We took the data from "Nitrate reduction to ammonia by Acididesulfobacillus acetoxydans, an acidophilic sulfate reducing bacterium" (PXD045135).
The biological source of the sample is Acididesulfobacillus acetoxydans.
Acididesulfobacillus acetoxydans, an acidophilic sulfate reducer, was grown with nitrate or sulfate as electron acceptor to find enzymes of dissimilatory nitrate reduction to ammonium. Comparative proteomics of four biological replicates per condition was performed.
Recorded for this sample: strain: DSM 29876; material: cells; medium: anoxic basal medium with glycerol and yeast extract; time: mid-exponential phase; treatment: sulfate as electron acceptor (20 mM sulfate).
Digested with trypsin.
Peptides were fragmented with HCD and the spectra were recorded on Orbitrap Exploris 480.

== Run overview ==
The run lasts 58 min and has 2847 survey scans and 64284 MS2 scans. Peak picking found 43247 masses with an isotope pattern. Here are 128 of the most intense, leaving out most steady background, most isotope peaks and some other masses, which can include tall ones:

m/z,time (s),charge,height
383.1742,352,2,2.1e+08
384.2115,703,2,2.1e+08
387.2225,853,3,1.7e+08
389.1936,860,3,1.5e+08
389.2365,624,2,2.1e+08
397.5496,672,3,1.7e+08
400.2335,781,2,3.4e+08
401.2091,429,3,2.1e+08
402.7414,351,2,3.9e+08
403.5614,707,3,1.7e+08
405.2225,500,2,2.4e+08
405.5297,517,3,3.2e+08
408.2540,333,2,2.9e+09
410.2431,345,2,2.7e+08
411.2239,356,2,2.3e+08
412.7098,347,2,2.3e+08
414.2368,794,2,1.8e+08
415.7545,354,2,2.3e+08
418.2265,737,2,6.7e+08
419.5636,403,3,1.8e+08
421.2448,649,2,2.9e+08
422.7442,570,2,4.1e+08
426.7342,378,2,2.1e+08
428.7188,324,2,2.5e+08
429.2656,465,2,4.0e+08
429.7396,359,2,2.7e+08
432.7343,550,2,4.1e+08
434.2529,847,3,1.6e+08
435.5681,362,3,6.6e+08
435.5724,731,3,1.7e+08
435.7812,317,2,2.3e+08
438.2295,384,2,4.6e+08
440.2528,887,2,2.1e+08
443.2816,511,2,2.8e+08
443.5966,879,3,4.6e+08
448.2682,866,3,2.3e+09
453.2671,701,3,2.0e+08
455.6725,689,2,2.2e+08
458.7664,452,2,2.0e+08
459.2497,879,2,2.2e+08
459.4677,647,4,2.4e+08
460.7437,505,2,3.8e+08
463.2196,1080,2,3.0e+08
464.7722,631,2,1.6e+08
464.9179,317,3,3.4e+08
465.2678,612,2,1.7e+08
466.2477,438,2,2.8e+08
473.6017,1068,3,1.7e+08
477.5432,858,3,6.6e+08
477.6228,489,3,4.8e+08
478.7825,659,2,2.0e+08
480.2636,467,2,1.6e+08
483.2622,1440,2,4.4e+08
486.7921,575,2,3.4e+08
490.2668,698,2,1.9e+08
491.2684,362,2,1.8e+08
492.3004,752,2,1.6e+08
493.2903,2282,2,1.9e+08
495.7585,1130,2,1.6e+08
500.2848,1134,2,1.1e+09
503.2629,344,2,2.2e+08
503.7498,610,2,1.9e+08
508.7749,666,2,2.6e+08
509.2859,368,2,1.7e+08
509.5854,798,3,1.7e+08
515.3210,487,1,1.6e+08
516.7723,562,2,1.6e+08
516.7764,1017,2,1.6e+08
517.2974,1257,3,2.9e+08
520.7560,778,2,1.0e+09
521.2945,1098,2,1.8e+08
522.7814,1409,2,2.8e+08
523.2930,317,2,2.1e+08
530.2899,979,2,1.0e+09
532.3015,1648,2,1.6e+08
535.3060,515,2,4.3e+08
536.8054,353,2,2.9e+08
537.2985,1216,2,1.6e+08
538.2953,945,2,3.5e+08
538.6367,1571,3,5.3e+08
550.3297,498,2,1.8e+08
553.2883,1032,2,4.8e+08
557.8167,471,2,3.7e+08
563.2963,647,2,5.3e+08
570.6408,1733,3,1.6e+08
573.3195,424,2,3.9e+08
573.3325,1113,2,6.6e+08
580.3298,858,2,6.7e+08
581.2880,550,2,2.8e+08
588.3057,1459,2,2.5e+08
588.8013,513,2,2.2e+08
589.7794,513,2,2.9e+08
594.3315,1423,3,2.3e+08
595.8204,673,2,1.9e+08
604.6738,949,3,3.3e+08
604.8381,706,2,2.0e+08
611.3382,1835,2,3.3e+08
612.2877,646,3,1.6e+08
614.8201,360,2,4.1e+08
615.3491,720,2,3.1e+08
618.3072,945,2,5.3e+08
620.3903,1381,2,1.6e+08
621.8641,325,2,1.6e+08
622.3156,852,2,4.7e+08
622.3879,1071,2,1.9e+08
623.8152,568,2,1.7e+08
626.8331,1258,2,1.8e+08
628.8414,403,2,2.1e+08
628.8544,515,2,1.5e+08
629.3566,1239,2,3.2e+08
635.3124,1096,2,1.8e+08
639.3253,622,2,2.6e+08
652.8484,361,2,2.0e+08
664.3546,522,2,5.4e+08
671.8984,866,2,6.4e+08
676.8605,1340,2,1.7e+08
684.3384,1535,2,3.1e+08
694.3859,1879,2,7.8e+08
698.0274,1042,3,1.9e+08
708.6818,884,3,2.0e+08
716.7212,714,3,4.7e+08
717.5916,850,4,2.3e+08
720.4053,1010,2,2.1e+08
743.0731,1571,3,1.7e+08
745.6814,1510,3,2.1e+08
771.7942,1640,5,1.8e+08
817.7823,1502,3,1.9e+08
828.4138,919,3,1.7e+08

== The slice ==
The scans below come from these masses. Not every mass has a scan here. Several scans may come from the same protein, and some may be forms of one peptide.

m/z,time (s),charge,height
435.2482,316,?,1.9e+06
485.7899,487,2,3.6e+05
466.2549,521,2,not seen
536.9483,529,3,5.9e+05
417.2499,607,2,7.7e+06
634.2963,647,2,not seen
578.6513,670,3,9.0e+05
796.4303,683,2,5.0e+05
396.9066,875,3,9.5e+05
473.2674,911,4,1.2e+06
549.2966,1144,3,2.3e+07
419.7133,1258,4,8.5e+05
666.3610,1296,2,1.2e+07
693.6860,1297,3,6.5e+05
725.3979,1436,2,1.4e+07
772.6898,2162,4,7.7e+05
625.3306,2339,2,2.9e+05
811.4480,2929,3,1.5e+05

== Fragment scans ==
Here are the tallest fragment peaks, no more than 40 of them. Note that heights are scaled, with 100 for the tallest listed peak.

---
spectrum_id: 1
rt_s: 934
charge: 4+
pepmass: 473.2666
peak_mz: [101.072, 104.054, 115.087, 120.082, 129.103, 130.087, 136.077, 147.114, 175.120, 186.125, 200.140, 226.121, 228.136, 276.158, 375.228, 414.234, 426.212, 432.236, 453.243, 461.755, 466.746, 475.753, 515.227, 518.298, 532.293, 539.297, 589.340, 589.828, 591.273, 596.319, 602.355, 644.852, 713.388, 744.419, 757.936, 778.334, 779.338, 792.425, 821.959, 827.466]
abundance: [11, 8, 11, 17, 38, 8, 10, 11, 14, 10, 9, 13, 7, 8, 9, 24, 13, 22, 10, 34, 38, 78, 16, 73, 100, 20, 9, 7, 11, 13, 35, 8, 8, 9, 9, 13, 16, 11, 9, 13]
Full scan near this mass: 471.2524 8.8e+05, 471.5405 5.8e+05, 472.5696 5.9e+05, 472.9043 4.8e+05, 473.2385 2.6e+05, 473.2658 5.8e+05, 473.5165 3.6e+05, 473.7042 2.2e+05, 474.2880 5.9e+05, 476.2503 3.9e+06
Interpreted peaks:
ion	m/z
imm Q	101.072
y1-H2O	129.103
y1-NH3	130.087
y1	147.114
int PQ	226.121
int GGI	228.136
y2	276.158
y3	375.228
y8²⁺	414.234
b7²⁺	432.236
b8-H2O²⁺	466.746
b8²⁺	475.753
b9²⁺	532.293
y6	602.355
b11²⁺	644.852
y7-NH3	713.388
y8	827.466
Call: RHTRPSQSLPQGGIVEK
How sure: probable, 90%
From: Large ribosomal subunit protein uL24 (rplX, A0A8S0WEI2)

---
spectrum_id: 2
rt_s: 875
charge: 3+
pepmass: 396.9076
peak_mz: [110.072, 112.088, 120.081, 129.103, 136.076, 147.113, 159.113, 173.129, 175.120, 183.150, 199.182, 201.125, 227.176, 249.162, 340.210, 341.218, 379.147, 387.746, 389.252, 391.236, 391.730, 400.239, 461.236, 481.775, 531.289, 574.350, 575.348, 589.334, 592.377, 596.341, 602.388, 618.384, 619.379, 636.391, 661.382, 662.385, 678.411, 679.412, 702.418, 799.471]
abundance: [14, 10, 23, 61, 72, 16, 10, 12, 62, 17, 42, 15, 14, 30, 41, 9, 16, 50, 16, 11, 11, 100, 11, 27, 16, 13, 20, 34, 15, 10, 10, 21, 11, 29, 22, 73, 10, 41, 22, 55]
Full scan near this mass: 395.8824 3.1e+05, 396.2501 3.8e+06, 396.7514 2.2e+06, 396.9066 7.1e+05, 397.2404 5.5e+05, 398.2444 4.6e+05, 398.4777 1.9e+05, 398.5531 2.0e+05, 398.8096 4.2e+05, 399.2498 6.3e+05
Interpreted peaks:
ion	m/z
y1-H2O	129.103
imm Y	136.076
y1	147.113
a2	199.182
b2	227.176
y7-NH3²⁺	391.730
y7²⁺	400.239
y4	461.236
y8²⁺	481.775
y5	589.334
int PLKQE	596.341
y6	702.418
y7	799.471
Call: ILYPLKQEGK
How sure: secure, 99%
From: Molybdopterin oxidoreductase (DEACI_1719, A0A8S0Y3Z7)

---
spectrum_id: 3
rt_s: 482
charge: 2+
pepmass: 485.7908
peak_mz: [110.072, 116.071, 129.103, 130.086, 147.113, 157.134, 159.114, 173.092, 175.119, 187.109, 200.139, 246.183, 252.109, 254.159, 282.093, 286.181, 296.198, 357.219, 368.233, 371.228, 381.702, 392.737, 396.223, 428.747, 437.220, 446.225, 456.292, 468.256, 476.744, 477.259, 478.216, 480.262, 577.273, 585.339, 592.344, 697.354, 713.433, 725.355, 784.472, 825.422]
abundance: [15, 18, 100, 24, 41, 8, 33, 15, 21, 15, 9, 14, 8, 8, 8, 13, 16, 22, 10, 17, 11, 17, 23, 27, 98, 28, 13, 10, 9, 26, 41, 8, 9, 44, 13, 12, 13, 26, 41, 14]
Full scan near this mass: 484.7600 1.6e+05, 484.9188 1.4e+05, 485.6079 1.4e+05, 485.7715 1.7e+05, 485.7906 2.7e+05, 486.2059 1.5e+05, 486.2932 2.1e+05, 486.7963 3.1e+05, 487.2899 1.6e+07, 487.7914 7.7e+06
Interpreted peaks:
ion	m/z
a2	159.114
y1	175.119
b2	187.109
y2-H2O	254.159
y6²⁺	357.219
b4-H2O	368.233
int KEL	371.228
y7²⁺	392.737
y4	456.292
y5	585.339
y6	713.433
y7	784.472
Call: SVAKELAPR
How sure: secure, 99%
From: 3-oxoacyl-[acyl-carrier-protein] reductase (DEACI_0864, A0A8S0Y015)

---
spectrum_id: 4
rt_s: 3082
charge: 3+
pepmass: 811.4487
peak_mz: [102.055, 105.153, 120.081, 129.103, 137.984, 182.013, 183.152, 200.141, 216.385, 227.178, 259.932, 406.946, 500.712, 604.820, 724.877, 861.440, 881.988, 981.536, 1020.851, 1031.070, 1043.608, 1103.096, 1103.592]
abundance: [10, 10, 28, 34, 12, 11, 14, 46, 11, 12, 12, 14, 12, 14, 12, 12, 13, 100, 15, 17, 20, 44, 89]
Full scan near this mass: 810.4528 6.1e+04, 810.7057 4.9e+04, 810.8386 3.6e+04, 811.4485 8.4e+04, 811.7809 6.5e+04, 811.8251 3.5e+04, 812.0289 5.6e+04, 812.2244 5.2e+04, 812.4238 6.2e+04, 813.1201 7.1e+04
Interpreted peaks: none
Call: none found

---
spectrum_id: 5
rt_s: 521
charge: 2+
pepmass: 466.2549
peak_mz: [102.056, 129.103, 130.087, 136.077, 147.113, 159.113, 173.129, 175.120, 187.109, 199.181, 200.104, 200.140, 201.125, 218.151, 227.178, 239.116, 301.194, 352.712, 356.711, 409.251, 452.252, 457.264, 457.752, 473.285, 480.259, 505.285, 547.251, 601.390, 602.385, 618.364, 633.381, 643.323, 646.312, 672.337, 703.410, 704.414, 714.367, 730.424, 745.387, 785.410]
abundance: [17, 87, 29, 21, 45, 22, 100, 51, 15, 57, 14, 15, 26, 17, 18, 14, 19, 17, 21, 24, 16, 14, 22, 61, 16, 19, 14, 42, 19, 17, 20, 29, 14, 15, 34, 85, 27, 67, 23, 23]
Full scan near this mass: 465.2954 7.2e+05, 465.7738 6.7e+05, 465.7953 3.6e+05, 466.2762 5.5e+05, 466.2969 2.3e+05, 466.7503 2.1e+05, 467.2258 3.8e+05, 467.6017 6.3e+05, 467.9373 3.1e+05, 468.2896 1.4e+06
Interpreted peaks: none
Call: none found

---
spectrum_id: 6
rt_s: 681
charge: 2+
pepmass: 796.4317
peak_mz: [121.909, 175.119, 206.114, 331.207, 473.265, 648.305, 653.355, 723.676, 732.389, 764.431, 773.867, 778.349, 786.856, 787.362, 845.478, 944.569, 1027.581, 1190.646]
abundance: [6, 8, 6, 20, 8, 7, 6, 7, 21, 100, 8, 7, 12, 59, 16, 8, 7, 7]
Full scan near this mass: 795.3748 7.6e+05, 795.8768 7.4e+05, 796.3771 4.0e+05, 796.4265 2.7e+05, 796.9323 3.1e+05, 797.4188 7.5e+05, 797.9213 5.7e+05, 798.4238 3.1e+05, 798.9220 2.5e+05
Interpreted peaks:
ion	m/z
y1	175.119
y3	331.207
b6	648.305
y7	732.389
y8	845.478
y9	944.569
y10-CH4SO	1027.581
y11	1190.646
Call: KGDTVM[Oxidation]VITGKDVGR
How sure: probable, 90%
From: Large ribosomal subunit protein uL24 (rplX, A0A8S0WEI2)

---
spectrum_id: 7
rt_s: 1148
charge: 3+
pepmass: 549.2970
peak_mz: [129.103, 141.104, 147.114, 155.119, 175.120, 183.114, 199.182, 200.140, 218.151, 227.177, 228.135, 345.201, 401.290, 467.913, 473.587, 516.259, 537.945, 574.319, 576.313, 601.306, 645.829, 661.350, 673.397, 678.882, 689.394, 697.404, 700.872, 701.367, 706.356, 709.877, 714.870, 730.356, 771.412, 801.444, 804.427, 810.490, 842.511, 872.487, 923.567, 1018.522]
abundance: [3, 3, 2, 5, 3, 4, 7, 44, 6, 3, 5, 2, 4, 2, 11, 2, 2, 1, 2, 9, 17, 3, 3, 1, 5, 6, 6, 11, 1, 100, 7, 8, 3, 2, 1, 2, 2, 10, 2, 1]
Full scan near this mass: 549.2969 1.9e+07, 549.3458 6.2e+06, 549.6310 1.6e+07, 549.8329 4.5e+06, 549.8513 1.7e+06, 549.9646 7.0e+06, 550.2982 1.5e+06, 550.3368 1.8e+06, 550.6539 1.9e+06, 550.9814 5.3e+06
Interpreted peaks:
ion	m/z
y1-H2O	129.103
y1	147.114
a2	200.140
y2	218.151
b2	228.135
y6²⁺	345.201
y12³⁺	473.587
int PFRD	516.259
y5	576.313
y11²⁺	661.350
y6	689.394
y12-H2O²⁺	700.872
y12-NH3²⁺	701.367
b12-NH3²⁺	706.356
y12²⁺	709.877
b12²⁺	714.870
int PFRDVD	730.356
y7	804.427
y9	1018.522
Call: NIPFRDVDISRDAK
How sure: secure, 99%
From: Glutaredoxin (DEACI_2470, A0A8S0WZ48)
Looks chimeric with: VRQVVDLIR/2 at m/z 549.35, with y1 175.120, y3 401.290, b6 697.404, b7 810.490, y7 842.511, b8 923.567

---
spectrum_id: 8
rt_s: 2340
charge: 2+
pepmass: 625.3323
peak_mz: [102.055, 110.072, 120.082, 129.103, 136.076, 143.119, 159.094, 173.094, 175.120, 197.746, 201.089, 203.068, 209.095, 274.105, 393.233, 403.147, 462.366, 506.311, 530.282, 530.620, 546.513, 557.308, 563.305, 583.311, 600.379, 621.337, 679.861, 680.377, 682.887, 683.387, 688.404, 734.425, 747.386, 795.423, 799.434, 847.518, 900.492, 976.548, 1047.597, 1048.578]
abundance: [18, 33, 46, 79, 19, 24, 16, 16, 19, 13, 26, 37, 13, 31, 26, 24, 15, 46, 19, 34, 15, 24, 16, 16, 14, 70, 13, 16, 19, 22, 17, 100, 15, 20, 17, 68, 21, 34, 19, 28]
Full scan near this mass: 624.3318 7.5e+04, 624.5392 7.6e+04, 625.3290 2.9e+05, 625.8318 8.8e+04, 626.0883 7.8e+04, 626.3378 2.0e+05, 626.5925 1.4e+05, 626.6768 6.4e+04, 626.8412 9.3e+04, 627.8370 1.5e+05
Interpreted peaks:
ion	m/z
imm E	102.055
imm F	120.082
int AE-CO	173.094
y1	175.120
int AE	201.089
b2	203.068
b3	274.105
y3	393.233
b4	403.147
y4	506.311
y5	621.337
y6	734.425
y7	847.518
y8	976.548
y9	1047.597
Call: SDAELLDIFAR
How sure: secure, 99%
From: GTP 3',8-cyclase (moaA, A0A8S0X4F2)

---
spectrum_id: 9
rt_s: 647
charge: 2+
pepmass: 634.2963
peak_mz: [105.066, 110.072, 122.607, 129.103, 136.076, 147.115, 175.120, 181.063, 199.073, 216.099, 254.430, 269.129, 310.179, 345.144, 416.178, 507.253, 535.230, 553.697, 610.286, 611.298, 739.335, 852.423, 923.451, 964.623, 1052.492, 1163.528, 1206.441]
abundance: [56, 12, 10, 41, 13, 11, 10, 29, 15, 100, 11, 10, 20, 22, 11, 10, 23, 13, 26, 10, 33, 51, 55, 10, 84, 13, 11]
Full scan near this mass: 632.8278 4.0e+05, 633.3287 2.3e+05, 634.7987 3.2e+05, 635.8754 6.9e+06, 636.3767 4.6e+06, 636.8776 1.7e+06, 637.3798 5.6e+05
Interpreted peaks:
ion	m/z
y1-H2O	129.103
imm Y	136.076
y1	147.115
b2-NH3	199.073
b2	216.099
y2	310.179
b3	345.144
b4	416.178
y5	610.286
y6	739.335
y7	852.423
y8	923.451
y9	1052.492
y10-NH3	1163.528
Call: SQEALENGEYK
How sure: secure, 99%
From: Transcriptional regulator, AbrB domain protein (DEACI_2881, A0A8S0X6A3)

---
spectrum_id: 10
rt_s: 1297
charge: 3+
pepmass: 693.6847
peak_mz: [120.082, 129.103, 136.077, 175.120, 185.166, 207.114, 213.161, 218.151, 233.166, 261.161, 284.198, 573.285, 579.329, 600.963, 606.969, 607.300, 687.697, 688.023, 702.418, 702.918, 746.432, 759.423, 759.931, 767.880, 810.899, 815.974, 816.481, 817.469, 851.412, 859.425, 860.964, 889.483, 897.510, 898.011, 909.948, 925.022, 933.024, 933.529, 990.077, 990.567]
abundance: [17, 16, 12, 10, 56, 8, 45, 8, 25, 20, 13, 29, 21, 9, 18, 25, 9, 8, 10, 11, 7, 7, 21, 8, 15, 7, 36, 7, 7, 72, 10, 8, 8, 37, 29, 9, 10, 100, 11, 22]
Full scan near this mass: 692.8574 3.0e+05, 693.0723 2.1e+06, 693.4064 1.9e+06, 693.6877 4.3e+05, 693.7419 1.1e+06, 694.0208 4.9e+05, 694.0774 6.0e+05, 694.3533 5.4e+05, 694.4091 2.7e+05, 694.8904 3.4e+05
Interpreted peaks:
ion	m/z
imm F	120.082
imm Y	136.077
y1	175.120
a2	233.166
b2	261.161
y14³⁺	573.285
y15³⁺	606.969
y15³⁺+i	607.300
y13²⁺	810.899
y14²⁺	859.425
y15²⁺	909.948
Call: FLTPSGKYEFYSQRAER
How sure: probable, 90%
From: Molybdopterin oxidoreductase (DEACI_1719, A0A8S0Y3Z7)

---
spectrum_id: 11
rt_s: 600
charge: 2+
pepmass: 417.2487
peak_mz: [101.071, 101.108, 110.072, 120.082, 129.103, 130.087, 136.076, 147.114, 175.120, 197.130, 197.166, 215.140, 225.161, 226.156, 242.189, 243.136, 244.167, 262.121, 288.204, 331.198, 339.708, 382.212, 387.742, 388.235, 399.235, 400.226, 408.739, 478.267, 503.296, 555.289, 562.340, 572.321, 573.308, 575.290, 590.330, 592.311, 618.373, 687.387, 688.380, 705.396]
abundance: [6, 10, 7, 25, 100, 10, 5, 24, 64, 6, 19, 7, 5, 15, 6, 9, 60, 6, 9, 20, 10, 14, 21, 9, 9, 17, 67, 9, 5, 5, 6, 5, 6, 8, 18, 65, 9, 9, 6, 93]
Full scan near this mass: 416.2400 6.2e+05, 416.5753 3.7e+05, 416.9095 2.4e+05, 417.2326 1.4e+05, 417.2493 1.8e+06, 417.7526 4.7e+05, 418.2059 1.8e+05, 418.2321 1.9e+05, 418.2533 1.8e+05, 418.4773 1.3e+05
Interpreted peaks:
ion	m/z
a1	101.108
imm F	120.082
y1-H2O	129.103
y1-NH3	130.087
y1	147.114
b2-NH3	225.161
y2-H2O	226.156
b2	242.189
y2	244.167
int NF	262.121
y3	331.198
precursor-NH3²⁺	408.739
y4	478.267
b4	503.296
a5	562.340
b5-H2O	572.321
b5-NH3	573.308
y5-NH3	575.290
b5	590.330
y5	592.311
b6	687.387
y6	705.396
Call: KLNFSPK
How sure: secure, 99%
From: DNA topoisomerase 1 (topA, A0A8S0X0G0)

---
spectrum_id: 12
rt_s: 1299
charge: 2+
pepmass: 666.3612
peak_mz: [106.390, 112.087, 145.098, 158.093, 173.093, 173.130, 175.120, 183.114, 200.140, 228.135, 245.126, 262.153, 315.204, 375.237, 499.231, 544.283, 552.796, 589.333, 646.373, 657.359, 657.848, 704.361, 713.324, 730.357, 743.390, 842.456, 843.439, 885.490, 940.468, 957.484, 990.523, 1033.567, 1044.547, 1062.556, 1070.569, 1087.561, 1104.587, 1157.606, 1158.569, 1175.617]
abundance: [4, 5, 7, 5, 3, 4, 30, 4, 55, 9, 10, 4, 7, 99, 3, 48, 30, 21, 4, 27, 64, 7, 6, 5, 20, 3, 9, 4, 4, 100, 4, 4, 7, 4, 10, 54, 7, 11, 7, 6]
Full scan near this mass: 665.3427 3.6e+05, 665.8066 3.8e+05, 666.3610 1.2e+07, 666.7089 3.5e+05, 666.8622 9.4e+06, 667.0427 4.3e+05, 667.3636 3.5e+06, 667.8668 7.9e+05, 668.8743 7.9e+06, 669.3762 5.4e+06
Relative to scan 7, this peptide measures about 314.16 Da lighter. The peaks in common include scan 7's b2. Moved by the same mass, divided by the ion's charge: scan 7's y5 to 262.153 (y2 here), y6 to 375.237 (y3 here), y9 to 704.361 (y6 here), y12²⁺ to 552.796 (y9²⁺ here).
Interpreted peaks:
ion	m/z
imm R-NH3	112.087
y1-NH3	158.093
y1	175.120
a2	200.140
b2	228.135
y2-NH3	245.126
y2	262.153
y3	375.237
y9-NH3²⁺	544.283
y9²⁺	552.796
y5	589.333
precursor-H2O²⁺	657.359
precursor-NH3²⁺	657.848
y6	704.361
int PFRDVD	730.357
b6	743.390
b7	842.456
y7-NH3	843.439
b8	957.484
b9	1070.569
y9-NH3	1087.561
y9	1104.587
b10	1157.606
Call: NIPFRDVDISR
How sure: secure, 99%
From: Glutaredoxin (DEACI_2470, A0A8S0WZ48)

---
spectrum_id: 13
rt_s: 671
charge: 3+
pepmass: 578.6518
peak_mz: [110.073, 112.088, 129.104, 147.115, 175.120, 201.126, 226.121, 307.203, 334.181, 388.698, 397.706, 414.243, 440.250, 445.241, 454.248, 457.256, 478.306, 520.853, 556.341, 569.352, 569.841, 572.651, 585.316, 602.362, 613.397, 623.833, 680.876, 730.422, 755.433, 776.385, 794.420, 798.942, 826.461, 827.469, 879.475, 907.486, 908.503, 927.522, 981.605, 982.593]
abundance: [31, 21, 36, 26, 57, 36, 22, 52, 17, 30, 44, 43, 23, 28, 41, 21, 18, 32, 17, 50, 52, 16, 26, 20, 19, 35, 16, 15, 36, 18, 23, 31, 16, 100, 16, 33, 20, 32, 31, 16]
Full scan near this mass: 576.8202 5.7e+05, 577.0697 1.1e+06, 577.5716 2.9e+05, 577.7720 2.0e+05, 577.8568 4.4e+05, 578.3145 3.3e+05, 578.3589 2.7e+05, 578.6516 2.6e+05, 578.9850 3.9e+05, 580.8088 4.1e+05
Relative to scan 1, this peptide measures about 156.10 Da lighter. Recurring here: that scan's y1, y6, y8 and y8²⁺. Shifted by that mass, divided by the ion's charge: that scan's b8²⁺ to 397.706 (b7²⁺ here), b9²⁺ to 454.248 (b8²⁺ here).
Interpreted peaks:
ion	m/z
imm H	110.073
imm R-NH3	112.088
y1-H2O	129.104
y1	147.115
b7-H2O²⁺	388.698
b7²⁺	397.706
y8²⁺	414.243
b8-H2O²⁺	445.241
b8²⁺	454.248
precursor-H2O³⁺	572.651
y6	602.362
b12²⁺	623.833
y7	730.422
b7-H2O	776.385
b15²⁺	794.420
y15²⁺	798.942
y8	827.469
b8	907.486
Call: HTRPSQSLPQGGIVEK
How sure: probable, 90%
From: Large ribosomal subunit protein uL24 (rplX, A0A8S0WEI2)

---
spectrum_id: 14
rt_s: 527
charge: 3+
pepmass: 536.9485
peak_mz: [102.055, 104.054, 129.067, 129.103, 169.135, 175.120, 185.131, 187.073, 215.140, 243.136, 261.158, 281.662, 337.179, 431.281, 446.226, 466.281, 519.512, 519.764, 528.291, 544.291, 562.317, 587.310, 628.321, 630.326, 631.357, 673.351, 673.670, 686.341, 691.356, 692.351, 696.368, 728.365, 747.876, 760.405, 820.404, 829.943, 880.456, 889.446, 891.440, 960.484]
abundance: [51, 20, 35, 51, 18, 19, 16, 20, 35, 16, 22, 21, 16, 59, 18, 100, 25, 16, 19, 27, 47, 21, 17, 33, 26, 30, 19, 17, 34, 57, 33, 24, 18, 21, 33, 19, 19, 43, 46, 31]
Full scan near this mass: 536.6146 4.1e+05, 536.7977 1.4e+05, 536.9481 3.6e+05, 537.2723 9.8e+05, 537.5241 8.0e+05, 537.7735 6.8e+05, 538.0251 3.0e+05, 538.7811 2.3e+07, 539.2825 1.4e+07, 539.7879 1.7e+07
Interpreted peaks:
ion	m/z
imm E	102.055
y1	175.120
a2	215.140
b2	243.136
y4	466.281
y6	696.368
y12²⁺	747.876
Call: LEEKQHFTEPPPR isolated at M+1
How sure: secure, 99%
From: DNA topoisomerase 1 (topA, A0A8S0X0G0)

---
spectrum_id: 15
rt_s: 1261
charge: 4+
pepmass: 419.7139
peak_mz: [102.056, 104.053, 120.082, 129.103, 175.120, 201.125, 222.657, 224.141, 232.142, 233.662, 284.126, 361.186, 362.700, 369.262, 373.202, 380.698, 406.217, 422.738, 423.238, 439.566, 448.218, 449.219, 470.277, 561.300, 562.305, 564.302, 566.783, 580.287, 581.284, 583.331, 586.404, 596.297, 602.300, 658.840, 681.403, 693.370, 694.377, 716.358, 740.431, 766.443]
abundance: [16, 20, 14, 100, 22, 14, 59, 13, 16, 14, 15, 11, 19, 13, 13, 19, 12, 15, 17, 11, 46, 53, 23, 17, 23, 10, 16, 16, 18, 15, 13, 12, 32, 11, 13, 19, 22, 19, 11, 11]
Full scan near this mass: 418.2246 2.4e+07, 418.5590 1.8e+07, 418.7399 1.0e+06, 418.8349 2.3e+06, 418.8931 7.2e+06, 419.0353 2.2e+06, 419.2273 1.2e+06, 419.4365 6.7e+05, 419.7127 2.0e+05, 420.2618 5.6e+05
Interpreted peaks:
ion	m/z
imm E	102.056
imm M	104.053
y1	175.120
y6²⁺	380.698
y11³⁺	439.566
y9²⁺	566.783
y10²⁺	602.300
y11²⁺	658.840
y12²⁺	716.358
Call: MLDLAEKDGRDWAR
How sure: probable, 90%
From: MazG nucleotide pyrophosphohydrolase domain protein (DEACI_0533, A0A8S0W6J5)

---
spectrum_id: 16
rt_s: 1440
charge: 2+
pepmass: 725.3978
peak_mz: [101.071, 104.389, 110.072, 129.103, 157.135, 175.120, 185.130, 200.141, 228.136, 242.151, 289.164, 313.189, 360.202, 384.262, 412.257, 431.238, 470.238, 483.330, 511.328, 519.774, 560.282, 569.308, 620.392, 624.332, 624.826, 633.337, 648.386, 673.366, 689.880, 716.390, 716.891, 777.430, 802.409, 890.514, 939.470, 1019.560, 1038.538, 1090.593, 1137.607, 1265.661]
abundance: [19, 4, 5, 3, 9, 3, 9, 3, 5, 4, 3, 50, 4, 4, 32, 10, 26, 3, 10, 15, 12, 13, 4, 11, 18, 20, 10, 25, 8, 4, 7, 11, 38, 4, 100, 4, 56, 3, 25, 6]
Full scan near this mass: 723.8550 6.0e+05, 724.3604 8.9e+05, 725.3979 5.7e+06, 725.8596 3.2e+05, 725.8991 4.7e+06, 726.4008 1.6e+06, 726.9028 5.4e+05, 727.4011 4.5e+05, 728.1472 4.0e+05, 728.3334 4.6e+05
Interpreted peaks:
ion	m/z
imm Q	101.071
imm H	110.072
a2	157.135
y1	175.120
b2	185.130
int QV-CO	200.141
int QV	228.136
int LQ	242.151
y3	289.164
b3	313.189
y4	360.202
a4	384.262
b4	412.257
y5	431.238
y9²⁺	470.238
a5	483.330
b5	511.328
y10²⁺	519.774
y6	560.282
y11²⁺	569.308
a6	620.392
y12-H2O²⁺	624.332
y12-NH3²⁺	624.826
y12²⁺	633.337
b6	648.386
y7	673.366
y13²⁺	689.880
precursor-H2O²⁺	716.390
precursor-NH3²⁺	716.891
b7	777.430
y8	802.409
b8	890.514
y9	939.470
b9	1019.560
y10	1038.538
b10	1090.593
y11	1137.607
y12	1265.661
Call: ALQVVHEIEAAGGR
How sure: secure, 99%
From: 3-oxoacyl-[acyl-carrier-protein] reductase (DEACI_0864, A0A8S0Y015)

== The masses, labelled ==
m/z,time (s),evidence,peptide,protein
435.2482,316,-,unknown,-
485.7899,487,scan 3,SVAKELAPR,3-oxoacyl-[acyl-carrier-protein] reductase (A0A8S0Y015)
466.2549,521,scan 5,unknown,-
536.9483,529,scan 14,LEEKQHFTEPPPR isolated at M+1,topA
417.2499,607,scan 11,KLNFSPK,topA
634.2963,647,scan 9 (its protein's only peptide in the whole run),SQEALENGEYK,"Transcriptional regulator, AbrB domain protein (A0A8S0X6A3) (rests on one peptide)"
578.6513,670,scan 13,HTRPSQSLPQGGIVEK,rplX
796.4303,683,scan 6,KGDTVM[Oxidation]VITGKDVGR,rplX
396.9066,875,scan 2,ILYPLKQEGK,Molybdopterin oxidoreductase (A0A8S0Y3Z7)
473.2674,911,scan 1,RHTRPSQSLPQGGIVEK,rplX
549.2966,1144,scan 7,NIPFRDVDISRDAK,Glutaredoxin (A0A8S0WZ48)
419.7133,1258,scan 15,MLDLAEKDGRDWAR,MazG nucleotide pyrophosphohydrolase domain protein (A0A8S0W6J5)
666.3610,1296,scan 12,NIPFRDVDISR,Glutaredoxin (A0A8S0WZ48)
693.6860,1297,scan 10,FLTPSGKYEFYSQRAER,Molybdopterin oxidoreductase (A0A8S0Y3Z7)
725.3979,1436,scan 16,ALQVVHEIEAAGGR,3-oxoacyl-[acyl-carrier-protein] reductase (A0A8S0Y015)
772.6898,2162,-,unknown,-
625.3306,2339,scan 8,SDAELLDIFAR,moaA
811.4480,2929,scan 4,unknown,-

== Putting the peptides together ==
- Scans 1, 6 and 13: 3 peptides of Large ribosomal subunit protein uL24 (rplX, A0A8S0WEI2). These scans cover residues 12-26 and 50-66 of its 111 residues.
- Scans 2 and 10: 2 peptides of Molybdopterin oxidoreductase (DEACI_1719, A0A8S0Y3Z7). These scans cover residues 61-70 and 533-549 of its 692 residues.
- Scans 3 and 16: 2 peptides of 3-oxoacyl-[acyl-carrier-protein] reductase (DEACI_0864, A0A8S0Y015). These scans cover residues 43-56 and 168-176 of its 247 residues.
- Scans 7 and 12: 2 peptides of Glutaredoxin (DEACI_2470, A0A8S0WZ48). These scans cover residues 25-38 of its 78 residues.
- Scans 11 and 14: 2 peptides of DNA topoisomerase 1 (topA, A0A8S0X0G0). These scans cover residues 266-272 and 450-462 of its 700 residues.